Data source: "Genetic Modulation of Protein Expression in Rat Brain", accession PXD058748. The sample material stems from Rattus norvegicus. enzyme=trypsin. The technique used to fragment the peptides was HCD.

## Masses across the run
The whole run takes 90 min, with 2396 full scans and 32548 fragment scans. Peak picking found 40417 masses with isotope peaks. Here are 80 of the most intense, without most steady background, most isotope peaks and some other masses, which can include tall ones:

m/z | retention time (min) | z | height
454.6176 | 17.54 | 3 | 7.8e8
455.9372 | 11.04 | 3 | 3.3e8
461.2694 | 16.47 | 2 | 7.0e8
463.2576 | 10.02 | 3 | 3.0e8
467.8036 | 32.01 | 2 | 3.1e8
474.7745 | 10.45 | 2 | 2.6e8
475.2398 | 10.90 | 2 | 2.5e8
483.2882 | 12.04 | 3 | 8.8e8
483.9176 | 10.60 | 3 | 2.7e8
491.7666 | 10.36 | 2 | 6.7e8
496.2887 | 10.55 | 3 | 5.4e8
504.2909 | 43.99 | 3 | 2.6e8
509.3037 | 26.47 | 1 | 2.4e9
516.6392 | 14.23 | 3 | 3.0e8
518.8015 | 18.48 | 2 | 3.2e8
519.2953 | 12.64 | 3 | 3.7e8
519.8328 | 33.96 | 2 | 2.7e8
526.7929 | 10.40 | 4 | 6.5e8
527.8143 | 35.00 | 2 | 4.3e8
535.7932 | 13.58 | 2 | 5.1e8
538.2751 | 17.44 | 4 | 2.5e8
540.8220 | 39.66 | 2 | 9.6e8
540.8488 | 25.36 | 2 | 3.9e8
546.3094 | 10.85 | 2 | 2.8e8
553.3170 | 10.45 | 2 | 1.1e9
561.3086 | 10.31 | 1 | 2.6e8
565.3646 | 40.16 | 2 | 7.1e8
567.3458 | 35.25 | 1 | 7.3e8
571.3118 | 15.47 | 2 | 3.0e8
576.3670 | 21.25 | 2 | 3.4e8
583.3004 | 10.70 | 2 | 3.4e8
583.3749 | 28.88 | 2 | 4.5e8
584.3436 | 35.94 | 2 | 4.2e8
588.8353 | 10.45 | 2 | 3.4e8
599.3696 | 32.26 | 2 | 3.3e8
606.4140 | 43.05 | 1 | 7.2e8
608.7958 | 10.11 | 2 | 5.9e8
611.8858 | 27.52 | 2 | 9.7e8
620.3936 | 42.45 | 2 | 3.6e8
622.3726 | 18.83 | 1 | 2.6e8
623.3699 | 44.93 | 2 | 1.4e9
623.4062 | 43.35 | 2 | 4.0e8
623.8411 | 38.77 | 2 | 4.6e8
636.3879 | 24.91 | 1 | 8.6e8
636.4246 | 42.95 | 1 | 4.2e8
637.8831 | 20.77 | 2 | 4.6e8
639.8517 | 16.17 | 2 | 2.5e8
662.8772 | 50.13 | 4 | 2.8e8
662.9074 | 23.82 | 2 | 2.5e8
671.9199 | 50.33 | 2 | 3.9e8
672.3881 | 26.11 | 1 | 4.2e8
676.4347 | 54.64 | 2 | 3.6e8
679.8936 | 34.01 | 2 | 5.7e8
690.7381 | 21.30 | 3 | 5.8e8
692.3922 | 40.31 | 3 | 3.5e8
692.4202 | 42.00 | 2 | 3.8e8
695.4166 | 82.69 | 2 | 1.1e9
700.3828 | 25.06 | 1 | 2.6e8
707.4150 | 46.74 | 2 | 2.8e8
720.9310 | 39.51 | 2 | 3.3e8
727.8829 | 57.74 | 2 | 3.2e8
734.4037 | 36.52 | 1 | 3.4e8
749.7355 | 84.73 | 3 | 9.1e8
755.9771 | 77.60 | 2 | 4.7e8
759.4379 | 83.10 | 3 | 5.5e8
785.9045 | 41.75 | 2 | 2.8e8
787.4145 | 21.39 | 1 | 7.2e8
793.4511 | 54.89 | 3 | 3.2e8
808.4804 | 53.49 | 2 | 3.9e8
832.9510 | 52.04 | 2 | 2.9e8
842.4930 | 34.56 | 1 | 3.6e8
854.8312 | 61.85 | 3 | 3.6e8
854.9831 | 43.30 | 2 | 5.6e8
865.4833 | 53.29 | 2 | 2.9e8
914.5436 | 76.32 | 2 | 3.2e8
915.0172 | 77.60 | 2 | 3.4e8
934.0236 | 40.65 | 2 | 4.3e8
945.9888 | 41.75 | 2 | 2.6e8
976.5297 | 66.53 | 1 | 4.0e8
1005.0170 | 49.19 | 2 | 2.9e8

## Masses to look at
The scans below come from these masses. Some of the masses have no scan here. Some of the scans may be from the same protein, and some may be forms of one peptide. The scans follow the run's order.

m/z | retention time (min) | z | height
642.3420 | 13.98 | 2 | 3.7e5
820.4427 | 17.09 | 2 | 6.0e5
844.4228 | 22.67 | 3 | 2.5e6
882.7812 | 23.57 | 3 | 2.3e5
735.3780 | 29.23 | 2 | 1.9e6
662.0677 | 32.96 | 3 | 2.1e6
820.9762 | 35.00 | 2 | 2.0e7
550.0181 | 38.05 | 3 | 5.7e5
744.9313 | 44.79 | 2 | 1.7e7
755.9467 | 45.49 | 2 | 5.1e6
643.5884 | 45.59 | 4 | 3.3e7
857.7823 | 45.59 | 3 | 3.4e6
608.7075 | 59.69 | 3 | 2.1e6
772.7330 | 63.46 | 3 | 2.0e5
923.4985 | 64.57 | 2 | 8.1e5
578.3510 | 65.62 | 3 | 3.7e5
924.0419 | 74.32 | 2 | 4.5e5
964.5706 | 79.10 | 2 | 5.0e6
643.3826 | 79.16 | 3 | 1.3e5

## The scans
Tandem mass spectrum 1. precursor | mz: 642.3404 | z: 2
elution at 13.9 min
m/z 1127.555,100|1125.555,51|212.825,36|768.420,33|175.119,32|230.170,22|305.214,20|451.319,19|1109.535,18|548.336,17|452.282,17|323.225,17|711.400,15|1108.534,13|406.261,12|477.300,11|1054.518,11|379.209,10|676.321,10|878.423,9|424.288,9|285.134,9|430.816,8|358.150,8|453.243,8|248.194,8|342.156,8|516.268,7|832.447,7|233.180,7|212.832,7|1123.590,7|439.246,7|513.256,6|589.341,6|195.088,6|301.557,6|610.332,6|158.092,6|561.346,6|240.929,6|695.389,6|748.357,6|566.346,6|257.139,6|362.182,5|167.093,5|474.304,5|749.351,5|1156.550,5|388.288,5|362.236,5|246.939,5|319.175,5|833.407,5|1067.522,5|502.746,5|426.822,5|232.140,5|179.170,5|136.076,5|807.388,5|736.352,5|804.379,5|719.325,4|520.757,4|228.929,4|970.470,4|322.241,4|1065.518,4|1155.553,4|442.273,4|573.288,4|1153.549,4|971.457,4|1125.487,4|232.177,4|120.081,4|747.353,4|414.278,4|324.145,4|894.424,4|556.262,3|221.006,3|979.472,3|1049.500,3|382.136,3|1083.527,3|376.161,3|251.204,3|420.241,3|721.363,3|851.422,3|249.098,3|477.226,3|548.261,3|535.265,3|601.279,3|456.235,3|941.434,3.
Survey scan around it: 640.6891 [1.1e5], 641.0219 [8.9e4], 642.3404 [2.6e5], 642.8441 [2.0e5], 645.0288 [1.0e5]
Candidate peptides:
  [TMTpro]-TAAYGHFGR (prob. 90%)
Peak labels:
imm(F) 120.081
imm(Y) 136.076
y1-NH3 158.092
y1 175.119
y2 232.140
intact tag 305.214
int GHF 342.156
int YGH 358.150
y3-NH3 362.182
y3 379.209
b1 406.261
b6++ 453.243
b2 477.300
y4 516.268
b3 548.336
y5-NH3 556.262
y5 573.288
b4 711.400
y6-NH3 719.325
y6 736.352
b5 768.420
y7 807.388
y8 878.423

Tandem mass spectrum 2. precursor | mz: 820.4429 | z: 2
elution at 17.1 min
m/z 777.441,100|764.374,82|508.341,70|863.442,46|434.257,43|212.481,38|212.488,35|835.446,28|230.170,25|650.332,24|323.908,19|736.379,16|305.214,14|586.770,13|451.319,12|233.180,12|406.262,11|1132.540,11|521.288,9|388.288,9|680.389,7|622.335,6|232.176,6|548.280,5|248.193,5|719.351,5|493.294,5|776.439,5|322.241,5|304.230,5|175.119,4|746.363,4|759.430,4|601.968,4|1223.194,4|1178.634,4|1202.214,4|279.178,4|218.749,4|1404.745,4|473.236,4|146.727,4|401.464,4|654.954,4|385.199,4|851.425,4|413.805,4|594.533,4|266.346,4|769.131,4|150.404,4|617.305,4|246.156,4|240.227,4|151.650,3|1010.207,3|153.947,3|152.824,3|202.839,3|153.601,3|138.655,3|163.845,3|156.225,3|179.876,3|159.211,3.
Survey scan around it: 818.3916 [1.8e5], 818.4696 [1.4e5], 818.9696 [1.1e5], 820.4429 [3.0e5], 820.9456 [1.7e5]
Candidate peptides:
  [TMTpro]-ESENVPGDGK[TMTpro] (prob. 99%)
Peak labels:
intact tag 305.214
a1 406.262
b1 434.257
y1 451.319
a2 493.294
y2 508.341
b2 521.288
a3 622.335
b3 650.332
y4 680.389
a4 736.379
b4-H2O 746.363
y5-H2O 759.430
b4 764.374
y5 777.441
a5 835.446
b5 863.442
b8 1132.540

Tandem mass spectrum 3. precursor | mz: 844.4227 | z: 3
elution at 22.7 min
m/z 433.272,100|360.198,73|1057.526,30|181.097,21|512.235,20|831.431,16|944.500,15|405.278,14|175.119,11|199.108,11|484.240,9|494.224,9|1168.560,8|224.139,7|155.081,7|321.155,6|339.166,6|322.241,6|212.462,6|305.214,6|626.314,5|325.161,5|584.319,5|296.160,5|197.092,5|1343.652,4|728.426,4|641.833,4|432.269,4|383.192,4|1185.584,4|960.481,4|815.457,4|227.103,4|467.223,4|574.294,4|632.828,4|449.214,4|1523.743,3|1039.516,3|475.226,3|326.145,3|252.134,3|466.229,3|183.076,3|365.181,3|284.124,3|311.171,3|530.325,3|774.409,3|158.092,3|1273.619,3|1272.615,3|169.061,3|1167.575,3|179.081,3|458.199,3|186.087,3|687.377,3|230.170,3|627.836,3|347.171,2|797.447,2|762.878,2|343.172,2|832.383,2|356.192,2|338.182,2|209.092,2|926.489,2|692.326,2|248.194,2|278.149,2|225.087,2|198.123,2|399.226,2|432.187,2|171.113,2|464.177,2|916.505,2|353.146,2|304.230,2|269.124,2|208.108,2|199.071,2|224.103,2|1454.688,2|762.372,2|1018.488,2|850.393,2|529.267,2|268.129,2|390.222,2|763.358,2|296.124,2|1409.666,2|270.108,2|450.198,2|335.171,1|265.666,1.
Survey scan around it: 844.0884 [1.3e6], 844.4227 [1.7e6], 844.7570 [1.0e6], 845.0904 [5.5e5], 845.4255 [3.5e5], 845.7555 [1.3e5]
Candidate peptides:
  [TMTpro]-QPPTSEPM[Oxidation]ASQPEGSLVDGQR (prob. 90%)
Peak labels:
y1-NH3 158.092
int PT-CO 171.113
y1 175.119
int PT-H2O 181.097
int GQ 186.087
int PT 199.108
int EP-H2O 209.092
int EP 227.103
int PPT-H2O 278.149
int PEG 284.124
int PPT 296.160
intact tag 305.214
y3-NH3 343.172
y3 360.198
int PPTS 383.192
a1 405.278
b1 433.272
y4-NH3 458.199
y4 475.226
int PEGSL 484.240
int PPTSE 512.235
y10++ 529.267
b2 530.325
y5 574.294
y6 687.377
b4 728.426
y7 774.409
b5-H2O 797.447
b5 815.457
y8 831.431
a6 916.505
b6-H2O 926.489
b6 944.500
y9 960.481
y10-H2O 1039.516
y10 1057.526
y11-H2O 1167.575
y11-NH3 1168.560
y11 1185.584
y12 1272.615
y12 isotope 1273.619
y13 1343.652
y15-CH4SO 1523.743

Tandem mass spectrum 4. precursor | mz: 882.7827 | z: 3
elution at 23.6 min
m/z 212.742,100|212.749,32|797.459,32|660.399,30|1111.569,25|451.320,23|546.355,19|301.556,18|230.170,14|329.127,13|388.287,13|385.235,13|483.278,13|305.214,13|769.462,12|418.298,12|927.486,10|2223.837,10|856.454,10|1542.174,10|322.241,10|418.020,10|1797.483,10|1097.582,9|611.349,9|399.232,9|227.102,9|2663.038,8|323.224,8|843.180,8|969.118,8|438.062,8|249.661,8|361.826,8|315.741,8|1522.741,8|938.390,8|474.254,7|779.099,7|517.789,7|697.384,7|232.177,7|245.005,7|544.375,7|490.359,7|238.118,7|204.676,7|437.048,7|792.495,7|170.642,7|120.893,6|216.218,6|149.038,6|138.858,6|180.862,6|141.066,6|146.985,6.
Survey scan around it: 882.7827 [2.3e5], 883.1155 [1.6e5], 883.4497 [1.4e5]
Candidate peptides:
  [TMTpro]-LQNHPAC[Carbamidomethyl]PSPEPSAGTSC[Carbamidomethyl]K[TMTpro] (prob. 99%)
Peak labels:
intact tag 305.214
int PAC[Carbamidomethyl] 329.127
b4++ 399.232
b1 418.298
y1 451.320
b6++ 483.278
b2 546.355
y2 611.349
b3 660.399
a4 769.462
b4 797.459
y5 856.454
y6 927.486
y8 1111.569

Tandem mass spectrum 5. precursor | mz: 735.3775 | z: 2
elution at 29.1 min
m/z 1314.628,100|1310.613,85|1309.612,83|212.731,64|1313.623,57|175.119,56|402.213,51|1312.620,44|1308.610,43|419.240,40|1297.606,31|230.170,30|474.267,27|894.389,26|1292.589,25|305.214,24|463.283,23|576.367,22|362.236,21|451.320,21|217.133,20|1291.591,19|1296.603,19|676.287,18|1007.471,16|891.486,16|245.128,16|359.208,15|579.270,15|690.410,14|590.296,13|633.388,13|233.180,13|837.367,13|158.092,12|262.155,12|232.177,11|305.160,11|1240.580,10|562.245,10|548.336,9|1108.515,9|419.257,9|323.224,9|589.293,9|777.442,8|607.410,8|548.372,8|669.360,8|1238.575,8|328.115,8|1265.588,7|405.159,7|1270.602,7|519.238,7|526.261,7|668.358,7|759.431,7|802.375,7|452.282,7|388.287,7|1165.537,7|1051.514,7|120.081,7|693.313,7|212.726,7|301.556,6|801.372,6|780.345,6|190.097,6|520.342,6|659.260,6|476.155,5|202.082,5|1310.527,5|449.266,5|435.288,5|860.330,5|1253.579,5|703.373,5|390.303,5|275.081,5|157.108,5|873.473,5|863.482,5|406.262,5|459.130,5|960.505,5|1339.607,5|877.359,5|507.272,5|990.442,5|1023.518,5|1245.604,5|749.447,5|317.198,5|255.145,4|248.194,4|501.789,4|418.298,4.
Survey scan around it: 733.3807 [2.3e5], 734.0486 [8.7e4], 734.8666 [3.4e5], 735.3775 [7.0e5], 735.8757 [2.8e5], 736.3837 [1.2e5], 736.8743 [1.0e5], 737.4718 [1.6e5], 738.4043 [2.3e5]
Candidate peptides:
  [TMTpro]-GTLGGSNC[Carbamidomethyl]PFR (prob. 99%)
Peak labels:
imm(F) 120.081
y1-H2O 157.108
y1-NH3 158.092
y1 175.119
int GGS 202.082
y2-NH3 305.160
intact tag 305.214
b1 362.236
y3-NH3 402.213
int C[Carbamidomethyl]PF 405.159
y3 419.240
a2 435.288
b2 463.283
a3 548.372
y4-NH3 562.245
b3 576.367
y4 579.270
b4 633.388
y5-NH3 676.287
b5 690.410
y5 693.313
a6 749.447
b6-H2O 759.431
b6 777.442
y6 780.345
y7 837.367
b7-H2O 873.473
y8-NH3 877.359
b7 891.486
y8 894.389
y9-NH3 990.442
y9 1007.471
a8 1023.518
b8 1051.514
y10 1108.515
Probable co-eluting peptide: [TMTpro]-FSEPDDAVER, 2+, precursor 734.87. Ions: y4 474.267, y5 589.293, b3 668.358, y7 801.372

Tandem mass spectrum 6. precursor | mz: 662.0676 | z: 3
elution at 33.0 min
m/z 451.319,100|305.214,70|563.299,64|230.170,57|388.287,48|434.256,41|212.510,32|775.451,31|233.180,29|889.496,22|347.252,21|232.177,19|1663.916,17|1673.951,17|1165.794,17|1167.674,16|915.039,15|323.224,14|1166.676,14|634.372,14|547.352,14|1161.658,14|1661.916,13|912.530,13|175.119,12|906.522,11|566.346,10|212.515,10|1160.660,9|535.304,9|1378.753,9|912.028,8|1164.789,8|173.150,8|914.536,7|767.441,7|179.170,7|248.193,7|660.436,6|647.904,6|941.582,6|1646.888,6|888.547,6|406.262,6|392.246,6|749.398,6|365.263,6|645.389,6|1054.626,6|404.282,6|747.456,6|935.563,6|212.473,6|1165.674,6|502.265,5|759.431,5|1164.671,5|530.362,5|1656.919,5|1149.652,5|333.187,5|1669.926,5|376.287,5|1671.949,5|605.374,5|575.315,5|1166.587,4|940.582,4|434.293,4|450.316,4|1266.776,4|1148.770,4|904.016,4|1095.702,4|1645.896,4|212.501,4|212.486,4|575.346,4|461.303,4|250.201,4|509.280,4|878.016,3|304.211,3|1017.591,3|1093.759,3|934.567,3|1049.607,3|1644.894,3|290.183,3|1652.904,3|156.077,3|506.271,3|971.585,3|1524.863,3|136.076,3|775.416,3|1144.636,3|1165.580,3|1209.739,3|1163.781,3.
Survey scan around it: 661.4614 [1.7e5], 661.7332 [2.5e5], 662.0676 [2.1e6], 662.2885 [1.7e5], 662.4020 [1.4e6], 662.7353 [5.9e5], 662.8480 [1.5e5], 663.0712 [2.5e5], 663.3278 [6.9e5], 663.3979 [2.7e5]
Candidate peptides:
  [TMTpro]-EEVINK[TMTpro]PDK[TMTpro] (prob. 98%)
Peak labels:
intact tag 305.214
a1 406.262
b1 434.256
y1-NH3 434.293
y1 451.319
a2 535.304
b2 563.299
y2 566.346
y5++ 605.374
a3 634.372
y3-H2O 645.389
int INK[TMTpro] 660.436
a4 747.456
int NK[TMTpro]PD 759.431
b8++ 767.441
b4 775.451
b5 889.496
y4 1095.702
y5 1209.739

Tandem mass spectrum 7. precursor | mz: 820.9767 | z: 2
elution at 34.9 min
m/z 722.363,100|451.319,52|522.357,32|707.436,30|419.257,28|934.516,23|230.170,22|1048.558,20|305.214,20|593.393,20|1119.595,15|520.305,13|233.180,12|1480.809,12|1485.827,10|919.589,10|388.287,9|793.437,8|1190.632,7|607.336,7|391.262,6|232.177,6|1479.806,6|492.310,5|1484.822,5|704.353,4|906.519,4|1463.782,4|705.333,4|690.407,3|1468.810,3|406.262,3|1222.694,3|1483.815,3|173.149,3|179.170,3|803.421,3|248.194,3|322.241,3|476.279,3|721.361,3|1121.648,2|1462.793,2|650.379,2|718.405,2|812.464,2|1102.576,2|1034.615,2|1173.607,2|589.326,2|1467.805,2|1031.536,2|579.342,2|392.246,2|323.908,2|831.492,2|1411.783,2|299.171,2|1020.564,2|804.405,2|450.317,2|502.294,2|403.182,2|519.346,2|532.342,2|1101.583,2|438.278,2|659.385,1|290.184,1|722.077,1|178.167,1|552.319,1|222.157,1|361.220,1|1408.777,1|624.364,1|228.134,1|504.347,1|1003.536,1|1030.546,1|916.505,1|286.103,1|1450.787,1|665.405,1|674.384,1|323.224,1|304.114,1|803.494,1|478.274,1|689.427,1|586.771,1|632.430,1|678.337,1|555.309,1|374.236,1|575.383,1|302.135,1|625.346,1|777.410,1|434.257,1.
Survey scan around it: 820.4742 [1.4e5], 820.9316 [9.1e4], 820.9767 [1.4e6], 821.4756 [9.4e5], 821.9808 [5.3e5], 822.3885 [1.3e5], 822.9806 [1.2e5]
Candidate peptides:
  [TMTpro]-NTSDVINAAK[TMTpro] (prob. 99%)
Peak labels:
int IN 228.134
int TSD-H2O 286.103
int INA 299.171
int SDV 302.135
int TSD 304.114
intact tag 305.214
a1 391.262
int TSDV 403.182
b1 419.257
y1 451.319
a2 492.310
b2-H2O 502.294
y2-H2O 504.347
b2 520.305
y2 522.357
y8-H2O++ 552.319
y3-H2O 575.383
a3 579.342
b3-H2O 589.326
y3 593.393
b3 607.336
y4-H2O 689.427
y4-NH3 690.407
b4-H2O 704.353
b4-NH3 705.333
y4 707.436
b4 722.363
b5-H2O 803.421
y5-NH3 803.494
b5-NH3 804.405
precursor-NH3++ 812.464
a6 906.519
b6-H2O 916.505
y6 919.589
b6 934.516
a7 1020.564
b7-H2O 1030.546
b7-NH3 1031.536
y7 1034.615
b7 1048.558
b8-H2O 1101.583
b8-NH3 1102.576
b8 1119.595
y8 1121.648
b9-NH3 1173.607
b9 1190.632
y9 1222.694

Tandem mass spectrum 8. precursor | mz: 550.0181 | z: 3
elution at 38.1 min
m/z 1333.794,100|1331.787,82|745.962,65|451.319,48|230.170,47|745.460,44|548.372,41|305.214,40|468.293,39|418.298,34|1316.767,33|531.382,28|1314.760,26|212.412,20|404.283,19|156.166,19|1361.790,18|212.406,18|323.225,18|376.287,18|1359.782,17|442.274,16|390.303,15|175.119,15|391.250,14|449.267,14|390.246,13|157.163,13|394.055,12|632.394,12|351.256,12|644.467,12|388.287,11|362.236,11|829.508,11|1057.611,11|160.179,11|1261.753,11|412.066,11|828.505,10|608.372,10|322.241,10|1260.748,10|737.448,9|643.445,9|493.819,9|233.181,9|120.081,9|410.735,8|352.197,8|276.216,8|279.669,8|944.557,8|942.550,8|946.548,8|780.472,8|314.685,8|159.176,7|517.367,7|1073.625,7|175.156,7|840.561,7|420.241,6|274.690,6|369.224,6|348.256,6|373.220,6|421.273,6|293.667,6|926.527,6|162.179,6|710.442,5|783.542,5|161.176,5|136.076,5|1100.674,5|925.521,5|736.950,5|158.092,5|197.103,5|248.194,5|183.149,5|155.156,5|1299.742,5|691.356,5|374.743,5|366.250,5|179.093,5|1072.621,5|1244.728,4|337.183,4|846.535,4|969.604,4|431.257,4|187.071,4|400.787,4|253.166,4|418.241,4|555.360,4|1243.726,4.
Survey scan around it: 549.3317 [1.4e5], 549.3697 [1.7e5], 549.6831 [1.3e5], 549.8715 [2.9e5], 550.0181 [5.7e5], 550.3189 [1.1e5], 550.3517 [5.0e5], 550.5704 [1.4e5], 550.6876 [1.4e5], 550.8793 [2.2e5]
Candidate peptides:
  [TMTpro]-ILLRGENPK[TMTpro] (prob. 99%)
Peak labels:
y2++ 274.690
intact tag 305.214
a1 390.303
b4++ 400.787
b1 418.298
y1 451.319
b6++ 493.819
b2 531.382
y2 548.372
b3 644.467
b4-NH3 783.542
b5-NH3 840.561
b6-NH3 969.604
b7 1100.674

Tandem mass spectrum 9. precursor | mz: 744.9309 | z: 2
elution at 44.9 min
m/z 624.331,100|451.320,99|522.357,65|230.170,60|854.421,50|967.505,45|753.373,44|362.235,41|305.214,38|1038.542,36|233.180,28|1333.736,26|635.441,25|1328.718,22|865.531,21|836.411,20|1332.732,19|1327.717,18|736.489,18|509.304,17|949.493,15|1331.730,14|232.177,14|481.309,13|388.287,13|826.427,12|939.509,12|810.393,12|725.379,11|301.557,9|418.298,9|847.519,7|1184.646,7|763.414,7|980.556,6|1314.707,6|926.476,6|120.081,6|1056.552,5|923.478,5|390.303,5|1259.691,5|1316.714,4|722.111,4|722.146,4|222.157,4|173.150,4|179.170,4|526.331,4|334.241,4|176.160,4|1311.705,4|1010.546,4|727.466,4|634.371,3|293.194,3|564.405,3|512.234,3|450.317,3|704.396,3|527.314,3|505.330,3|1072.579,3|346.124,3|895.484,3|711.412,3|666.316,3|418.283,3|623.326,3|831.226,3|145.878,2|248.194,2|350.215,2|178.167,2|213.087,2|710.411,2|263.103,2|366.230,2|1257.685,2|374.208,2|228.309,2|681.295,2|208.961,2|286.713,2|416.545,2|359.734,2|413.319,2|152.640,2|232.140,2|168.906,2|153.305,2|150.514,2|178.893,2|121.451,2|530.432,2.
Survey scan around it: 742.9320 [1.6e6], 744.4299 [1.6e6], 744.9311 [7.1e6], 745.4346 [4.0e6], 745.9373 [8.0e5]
Candidate peptides:
  [TMTpro]-GFDETLAK[TMTpro] (prob. 99%)
Peak labels:
imm(F) 120.081
int FD 263.103
intact tag 305.214
a1 334.241
int DET 346.124
b1 362.235
y1 451.320
a2 481.309
y2-NH3 505.330
b2 509.304
y2 522.357
b3 624.331
y3 635.441
a4 725.379
y4 736.489
b4 753.373
a5 826.427
b5-H2O 836.411
y5-H2O 847.519
b5 854.421
y5 865.531
a6 939.509
b6-H2O 949.493
b6 967.505
y6 980.556
a7 1010.546
b7 1038.542

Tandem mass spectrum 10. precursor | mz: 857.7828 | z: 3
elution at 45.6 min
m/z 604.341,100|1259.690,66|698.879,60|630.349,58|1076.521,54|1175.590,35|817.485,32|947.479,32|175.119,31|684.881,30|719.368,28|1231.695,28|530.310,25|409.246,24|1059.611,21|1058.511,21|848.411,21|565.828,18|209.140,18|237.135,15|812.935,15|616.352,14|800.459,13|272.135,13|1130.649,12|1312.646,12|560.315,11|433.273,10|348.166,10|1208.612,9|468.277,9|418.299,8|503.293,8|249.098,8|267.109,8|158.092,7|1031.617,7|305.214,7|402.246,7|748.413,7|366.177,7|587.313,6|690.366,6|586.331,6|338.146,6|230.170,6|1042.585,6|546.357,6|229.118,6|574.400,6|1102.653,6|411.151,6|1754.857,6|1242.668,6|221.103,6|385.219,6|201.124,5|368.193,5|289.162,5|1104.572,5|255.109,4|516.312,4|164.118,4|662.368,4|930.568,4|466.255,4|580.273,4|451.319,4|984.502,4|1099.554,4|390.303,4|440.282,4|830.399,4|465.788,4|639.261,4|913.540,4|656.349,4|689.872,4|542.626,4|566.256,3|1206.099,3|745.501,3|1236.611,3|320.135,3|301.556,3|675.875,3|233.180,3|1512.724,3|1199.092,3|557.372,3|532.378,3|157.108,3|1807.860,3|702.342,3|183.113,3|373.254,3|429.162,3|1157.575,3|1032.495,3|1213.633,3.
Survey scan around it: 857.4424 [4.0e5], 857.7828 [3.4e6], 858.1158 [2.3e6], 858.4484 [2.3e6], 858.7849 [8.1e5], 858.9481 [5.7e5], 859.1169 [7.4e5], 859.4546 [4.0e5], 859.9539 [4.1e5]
Candidate peptides:
  [TMTpro]-LRQDLEAEHVEVEDTTLNR (prob. 99%)
Peak labels:
y1-H2O 157.108
y1-NH3 158.092
y1 175.119
int DL-CO 201.124
int HV-CO 209.140
int DL 229.118
int HV 237.135
int EH-H2O 249.098
int EH 267.109
y2-NH3 272.135
y2 289.162
intact tag 305.214
int AEH-H2O 320.135
int AEH 338.146
int EHV-H2O 348.166
int EHV 366.177
y3-NH3 385.219
a1 390.303
y3 402.246
b4++ 409.246
b1 418.299
b5++ 465.788
y4 503.293
b6++ 530.310
b2-NH3 557.372
b7++ 565.828
b2 574.400
y5-H2O 586.331
y5-NH3 587.313
y5 604.341
b8++ 630.349
b9-H2O++ 689.872
b9-NH3++ 690.366
b9++ 698.879
y6-NH3 702.342
y6 719.368
b10++ 748.413
b4-NH3 800.459
b11++ 812.935
b4 817.485
y7-H2O 830.399
y7 848.411
b5-NH3 913.540
b5 930.568
y8 947.479
b14++ 984.502
a6 1031.617
b6-NH3 1042.585
y9-H2O 1058.511
b6 1059.611
y9 1076.521
a7 1102.653
b7 1130.649
y10-H2O 1157.575
y10 1175.590
a8 1231.695
b8-NH3 1242.668
b8 1259.690
y11 1312.646
y13 1512.724
y15 1754.857

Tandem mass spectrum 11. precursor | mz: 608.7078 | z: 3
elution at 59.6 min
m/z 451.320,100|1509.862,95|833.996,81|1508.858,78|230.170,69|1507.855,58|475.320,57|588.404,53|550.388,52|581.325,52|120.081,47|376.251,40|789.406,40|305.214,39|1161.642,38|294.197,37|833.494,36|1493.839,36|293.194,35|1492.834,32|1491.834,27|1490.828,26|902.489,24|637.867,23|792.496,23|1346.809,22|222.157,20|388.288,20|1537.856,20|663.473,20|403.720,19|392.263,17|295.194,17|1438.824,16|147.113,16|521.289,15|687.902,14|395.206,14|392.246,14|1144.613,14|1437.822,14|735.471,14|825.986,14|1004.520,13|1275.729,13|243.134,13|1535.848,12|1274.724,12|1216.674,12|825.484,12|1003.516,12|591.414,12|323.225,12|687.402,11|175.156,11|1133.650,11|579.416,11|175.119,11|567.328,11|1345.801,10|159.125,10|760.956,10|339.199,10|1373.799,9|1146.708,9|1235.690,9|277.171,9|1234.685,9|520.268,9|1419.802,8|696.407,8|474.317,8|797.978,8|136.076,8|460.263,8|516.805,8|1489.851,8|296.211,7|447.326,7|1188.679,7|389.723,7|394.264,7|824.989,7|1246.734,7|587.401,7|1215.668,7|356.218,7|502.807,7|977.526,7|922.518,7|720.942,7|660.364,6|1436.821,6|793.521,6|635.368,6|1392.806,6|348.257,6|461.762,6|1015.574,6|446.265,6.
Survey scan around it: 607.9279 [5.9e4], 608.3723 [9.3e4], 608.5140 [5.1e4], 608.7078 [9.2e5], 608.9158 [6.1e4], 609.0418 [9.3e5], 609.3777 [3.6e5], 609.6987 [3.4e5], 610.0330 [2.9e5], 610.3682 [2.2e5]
Candidate peptides:
  [TMTpro]-SERELLEIVK[TMTpro] (prob. 99%)
Peak labels:
intact tag 305.214
b3++ 339.199
int ELL 356.218
b1 392.246
b4-NH3++ 395.206
b4++ 403.720
y1 451.320
b5++ 460.263
b6++ 516.805
b2 521.289
y2 550.388
b7++ 581.325
b8++ 637.867
b3-NH3 660.364
y3 663.473
b9++ 687.402
b9++ isotope 687.902
b4-NH3 789.406
b5-NH3 902.489
b6-NH3 1015.574
a7 1133.650
b7-NH3 1144.613
b7 1161.642
a8 1246.734
b8 1274.724
b8 isotope 1275.729
a9 1345.801
b9 1373.799

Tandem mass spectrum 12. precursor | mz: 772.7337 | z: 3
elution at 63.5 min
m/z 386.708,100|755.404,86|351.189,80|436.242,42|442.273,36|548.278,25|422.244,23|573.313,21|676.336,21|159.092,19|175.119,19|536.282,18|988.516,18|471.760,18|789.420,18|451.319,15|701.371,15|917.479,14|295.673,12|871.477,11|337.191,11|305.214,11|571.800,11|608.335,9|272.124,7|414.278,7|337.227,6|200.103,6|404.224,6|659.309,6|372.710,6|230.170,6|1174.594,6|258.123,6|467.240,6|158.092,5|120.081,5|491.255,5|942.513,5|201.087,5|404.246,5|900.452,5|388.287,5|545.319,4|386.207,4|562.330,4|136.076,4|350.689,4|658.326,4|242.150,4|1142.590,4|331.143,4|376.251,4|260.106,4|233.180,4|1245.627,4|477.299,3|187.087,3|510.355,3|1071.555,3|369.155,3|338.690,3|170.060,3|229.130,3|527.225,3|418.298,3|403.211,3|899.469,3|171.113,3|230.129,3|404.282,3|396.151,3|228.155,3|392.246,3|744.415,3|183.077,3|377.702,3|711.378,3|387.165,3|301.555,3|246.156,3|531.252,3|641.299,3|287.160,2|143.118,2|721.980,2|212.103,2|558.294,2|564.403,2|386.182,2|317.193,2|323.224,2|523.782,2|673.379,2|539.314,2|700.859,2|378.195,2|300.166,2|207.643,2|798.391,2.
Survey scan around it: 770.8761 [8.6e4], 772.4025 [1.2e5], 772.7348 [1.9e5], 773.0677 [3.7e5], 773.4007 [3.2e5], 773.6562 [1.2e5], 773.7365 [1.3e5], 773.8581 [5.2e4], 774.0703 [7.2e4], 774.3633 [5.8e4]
Candidate peptides:
  [TMTpro]-HMQAVAEAWAQLQGSSAAR (prob. 99%)
Peak labels:
int AV-CO 143.118
y1-NH3 158.092
imm(W) 159.092
int AV 171.113
y1 175.119
int AE-H2O 183.077
int QA 200.103
int AE 201.087
y2-NH3 229.130
int AW-CO 230.129
int QL 242.150
y2 246.156
int AW 258.123
int MQ 260.106
int AEA 272.124
b2++ 287.160
y3-NH3 300.166
intact tag 305.214
y3 317.193
int MQA 331.143
b3++ 351.189
int EAW-H2O 369.155
b4-H2O++ 377.702
b4-NH3++ 378.195
int WAQ 386.182
y8-H2O++ 386.207
b4++ 386.708
int EAW 387.165
y4 404.224
a1 414.278
b5++ 436.242
b1 442.273
b6++ 471.760
y5 491.255
y6-NH3 531.252
b7++ 536.282
a2 545.319
y6 548.278
b8++ 571.800
b2 573.313
y7-H2O 658.326
y7-NH3 659.309
a3 673.379
y7 676.336
b3 701.371
y8 789.420
b5 871.477
y9-H2O 899.469
y9-NH3 900.452
y9 917.479
b6 942.513
y10 988.516
b7 1071.555
b8 1142.590
y11 1174.594
y12 1245.627

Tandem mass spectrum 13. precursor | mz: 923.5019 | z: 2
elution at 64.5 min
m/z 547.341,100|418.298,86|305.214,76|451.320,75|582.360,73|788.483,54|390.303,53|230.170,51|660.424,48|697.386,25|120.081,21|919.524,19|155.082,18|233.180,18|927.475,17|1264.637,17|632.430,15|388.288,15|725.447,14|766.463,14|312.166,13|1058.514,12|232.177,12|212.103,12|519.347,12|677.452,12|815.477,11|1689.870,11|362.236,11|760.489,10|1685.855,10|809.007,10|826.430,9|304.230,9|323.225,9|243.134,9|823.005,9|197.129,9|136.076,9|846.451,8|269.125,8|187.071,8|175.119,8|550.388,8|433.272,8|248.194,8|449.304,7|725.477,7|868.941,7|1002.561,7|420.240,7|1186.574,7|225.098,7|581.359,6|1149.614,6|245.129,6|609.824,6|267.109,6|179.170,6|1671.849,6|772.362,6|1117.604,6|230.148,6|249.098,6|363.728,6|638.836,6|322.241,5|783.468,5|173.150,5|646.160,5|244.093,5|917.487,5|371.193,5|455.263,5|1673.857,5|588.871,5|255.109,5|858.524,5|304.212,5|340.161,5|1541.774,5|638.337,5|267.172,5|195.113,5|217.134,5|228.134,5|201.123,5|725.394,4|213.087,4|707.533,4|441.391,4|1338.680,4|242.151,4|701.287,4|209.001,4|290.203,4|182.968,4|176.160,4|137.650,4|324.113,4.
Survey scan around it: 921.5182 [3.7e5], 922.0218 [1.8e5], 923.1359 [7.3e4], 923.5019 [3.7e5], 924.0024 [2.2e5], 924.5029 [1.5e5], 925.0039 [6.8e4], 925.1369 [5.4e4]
Candidate peptides:
  [TMTpro]-LELQMTEDMK[TMTpro] (prob. 99%)
Peak labels:
int LQ 242.151
int EL 243.134
intact tag 305.214
int ELQ 371.193
a1 390.303
b1 418.298
y1 451.320
a2 519.347
b2 547.341
y2 582.360
a3 632.430
b3 660.424
y3 697.386
a4 760.489
b4 788.483
y4 826.430
b5 919.524
y5 927.475
b6-H2O 1002.561
y6 1058.514
b7 1149.614
y7 1186.574
b8 1264.637

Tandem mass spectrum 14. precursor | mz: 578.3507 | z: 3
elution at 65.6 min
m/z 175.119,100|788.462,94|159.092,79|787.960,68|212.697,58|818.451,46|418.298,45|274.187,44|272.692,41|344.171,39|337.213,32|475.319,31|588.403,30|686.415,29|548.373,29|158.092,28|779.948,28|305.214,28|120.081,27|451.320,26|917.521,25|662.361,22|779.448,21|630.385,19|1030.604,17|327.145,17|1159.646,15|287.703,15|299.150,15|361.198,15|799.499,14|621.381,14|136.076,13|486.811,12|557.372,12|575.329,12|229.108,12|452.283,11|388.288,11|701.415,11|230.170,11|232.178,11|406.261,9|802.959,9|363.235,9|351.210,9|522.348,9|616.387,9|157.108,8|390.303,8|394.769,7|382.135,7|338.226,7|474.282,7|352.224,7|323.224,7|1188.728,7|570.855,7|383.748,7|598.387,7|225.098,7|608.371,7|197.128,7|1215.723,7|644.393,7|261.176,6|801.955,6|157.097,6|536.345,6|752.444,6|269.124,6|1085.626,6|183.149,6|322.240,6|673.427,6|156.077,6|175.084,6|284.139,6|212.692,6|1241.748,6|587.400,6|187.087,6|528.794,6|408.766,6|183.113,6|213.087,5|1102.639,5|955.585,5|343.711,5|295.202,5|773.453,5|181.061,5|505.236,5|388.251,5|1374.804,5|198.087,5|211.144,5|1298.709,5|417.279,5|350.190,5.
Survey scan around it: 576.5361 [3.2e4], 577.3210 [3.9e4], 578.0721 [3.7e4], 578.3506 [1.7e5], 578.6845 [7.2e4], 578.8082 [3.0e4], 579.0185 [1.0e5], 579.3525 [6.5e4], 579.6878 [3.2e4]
Candidate peptides:
  [TMTpro]-LREIVGVSTIWR (prob. 99%)
Peak labels:
y1-H2O 157.108
y1-NH3 158.092
imm(W) 159.092
y1 175.119
b2++ 287.703
intact tag 305.214
b3-NH3++ 343.711
y2-NH3 344.171
b3++ 352.224
y2 361.198
a1 390.303
b4++ 408.766
b1 418.298
y3 474.282
b6++ 486.811
b7++ 536.345
b2-NH3 557.372
b8-H2O++ 570.855
y4 575.329
b9-H2O++ 621.381
b9++ 630.385
y5 662.361
b3-NH3 686.415
b4-NH3 799.499
y7 818.451
y8 917.521
b6-NH3 955.585
y9 1030.604
y10 1159.646
b9-H2O 1241.748
y11-NH3 1298.709

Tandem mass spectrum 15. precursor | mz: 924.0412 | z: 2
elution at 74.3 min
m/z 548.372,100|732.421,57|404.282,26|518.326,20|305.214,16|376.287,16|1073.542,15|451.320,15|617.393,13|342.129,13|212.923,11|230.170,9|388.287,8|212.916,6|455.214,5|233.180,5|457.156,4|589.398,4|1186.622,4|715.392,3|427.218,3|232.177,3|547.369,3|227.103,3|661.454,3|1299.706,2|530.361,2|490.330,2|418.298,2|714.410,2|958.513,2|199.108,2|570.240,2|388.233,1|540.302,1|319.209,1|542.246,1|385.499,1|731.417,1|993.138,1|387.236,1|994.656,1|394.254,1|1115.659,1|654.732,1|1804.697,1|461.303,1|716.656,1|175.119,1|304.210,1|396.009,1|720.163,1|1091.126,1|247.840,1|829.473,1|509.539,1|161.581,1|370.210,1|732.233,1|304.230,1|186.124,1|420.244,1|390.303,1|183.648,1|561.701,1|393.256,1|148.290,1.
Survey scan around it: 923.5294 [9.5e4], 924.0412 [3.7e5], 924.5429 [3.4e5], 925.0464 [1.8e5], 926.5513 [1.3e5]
Candidate peptides:
  [TMTpro]-VNVDPEDLIPK[TMTpro] (prob. 99%)
Peak labels:
int PE-CO 199.108
int PE 227.103
intact tag 305.214
int DPE 342.129
a1 376.287
b1 404.282
y1 451.320
int PEDL 455.214
int DPED 457.156
a2 490.330
b2 518.326
y2-H2O 530.361
y2 548.372
a3 589.398
b3 617.393
y3 661.454
b4-H2O 714.410
b4-NH3 715.392
b4 732.421
b5 829.473
b6 958.513
b7 1073.542
y7 1115.659
b8 1186.622
b9 1299.706

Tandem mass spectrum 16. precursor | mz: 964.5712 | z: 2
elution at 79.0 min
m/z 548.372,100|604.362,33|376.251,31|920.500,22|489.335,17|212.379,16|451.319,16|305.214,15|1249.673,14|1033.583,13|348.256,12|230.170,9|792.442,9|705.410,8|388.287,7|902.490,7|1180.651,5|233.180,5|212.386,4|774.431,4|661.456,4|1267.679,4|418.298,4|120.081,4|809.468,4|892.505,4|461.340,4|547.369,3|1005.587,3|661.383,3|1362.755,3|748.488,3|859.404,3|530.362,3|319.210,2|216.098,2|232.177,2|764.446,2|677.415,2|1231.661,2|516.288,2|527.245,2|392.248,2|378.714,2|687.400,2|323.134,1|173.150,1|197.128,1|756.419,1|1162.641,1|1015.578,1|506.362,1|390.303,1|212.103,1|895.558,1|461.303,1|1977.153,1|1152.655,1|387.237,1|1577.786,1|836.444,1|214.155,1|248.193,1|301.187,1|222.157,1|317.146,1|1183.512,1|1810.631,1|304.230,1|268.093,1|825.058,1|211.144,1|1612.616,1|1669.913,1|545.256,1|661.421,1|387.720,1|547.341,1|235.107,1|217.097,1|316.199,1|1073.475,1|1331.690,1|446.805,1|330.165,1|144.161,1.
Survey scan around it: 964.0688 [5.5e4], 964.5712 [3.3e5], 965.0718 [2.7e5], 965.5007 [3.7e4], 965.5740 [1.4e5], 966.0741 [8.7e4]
Candidate peptides:
  [TMTpro]-AIDTSQLFSIPK[TMTpro] (prob. 99%)
Peak labels:
imm(F) 120.081
int IP 211.144
int SQ 216.098
int FS-H2O 217.097
int FS 235.107
intact tag 305.214
int TSQ 317.146
int IDT 330.165
a1 348.256
b1 376.251
y1 451.319
a2 461.340
b2 489.335
y2-H2O 530.362
y2 548.372
b3 604.362
y3 661.456
a4 677.415
b4-H2O 687.400
b4 705.410
y4 748.488
a5 764.446
b5-H2O 774.431
b5 792.442
a6 892.505
y5 895.558
b6-H2O 902.490
b6 920.500
a7 1005.587
b7-H2O 1015.578
b7 1033.583
a8 1152.655
b8-H2O 1162.641
b8 1180.651
b9-H2O 1249.673
b9 1267.679
b10-H2O 1362.755

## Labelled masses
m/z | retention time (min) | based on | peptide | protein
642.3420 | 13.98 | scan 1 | [TMTpro]-TAAYGHFGR | Mat2a
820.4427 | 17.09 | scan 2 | [TMTpro]-ESENVPGDGK[TMTpro] | Rbbp6
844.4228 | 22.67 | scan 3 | [TMTpro]-QPPTSEPM[Oxidation]ASQPEGSLVDGQR | Sptbn2
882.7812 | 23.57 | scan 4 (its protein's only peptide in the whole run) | [TMTpro]-LQNHPAC[Carbamidomethyl]PSPEPSAGTSC[Carbamidomethyl]K[TMTpro] | Itpkc (rests on one peptide)
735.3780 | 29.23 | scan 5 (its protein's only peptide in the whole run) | [TMTpro]-GTLGGSNC[Carbamidomethyl]PFR | Hmox2 (rests on one peptide)
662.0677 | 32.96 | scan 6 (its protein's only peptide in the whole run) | [TMTpro]-EEVINK[TMTpro]PDK[TMTpro] | Smg6 (rests on one peptide)
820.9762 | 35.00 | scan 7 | [TMTpro]-NTSDVINAAK[TMTpro] | Ctnna2
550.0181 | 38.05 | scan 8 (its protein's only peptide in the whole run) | [TMTpro]-ILLRGENPK[TMTpro] | Spcs3 (rests on one peptide)
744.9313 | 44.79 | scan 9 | [TMTpro]-GFDETLAK[TMTpro] | Mtor
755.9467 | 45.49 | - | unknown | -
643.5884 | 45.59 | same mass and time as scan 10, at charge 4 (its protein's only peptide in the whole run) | [TMTpro]-LRQDLEAEHVEVEDTTLNR | Bola2 (rests on one peptide)
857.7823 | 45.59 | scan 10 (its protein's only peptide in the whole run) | [TMTpro]-LRQDLEAEHVEVEDTTLNR | Bola2 (rests on one peptide)
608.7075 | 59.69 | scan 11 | [TMTpro]-SERELLEIVK[TMTpro] | Mat2a
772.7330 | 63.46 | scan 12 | [TMTpro]-HMQAVAEAWAQLQGSSAAR | Sptbn2
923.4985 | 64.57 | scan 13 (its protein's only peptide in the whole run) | [TMTpro]-LELQMTEDMK[TMTpro] | Fam81a (rests on one peptide)
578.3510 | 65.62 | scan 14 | [TMTpro]-LREIVGVSTIWR | Acot9
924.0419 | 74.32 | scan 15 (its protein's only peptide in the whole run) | [TMTpro]-VNVDPEDLIPK[TMTpro] | Bop1 (rests on one peptide)
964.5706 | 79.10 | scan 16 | [TMTpro]-AIDTSQLFSIPK[TMTpro] | Pck2
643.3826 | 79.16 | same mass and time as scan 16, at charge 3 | [TMTpro]-AIDTSQLFSIPK[TMTpro] | Pck2

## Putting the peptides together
- Scans 1 and 11: 2 peptides of S-adenosylmethionine synthase isoform type-2 (Mat2a, P18298). These scans cover residues 341-350 and 374-382 of its 395 residues.
- Scans 3 and 12: 2 peptides of Spectrin beta chain, non-erythrocytic 2 (Sptbn2, Q9QWN8). These scans cover residues 1881-1899 and 2097-2117 of its 2388 residues.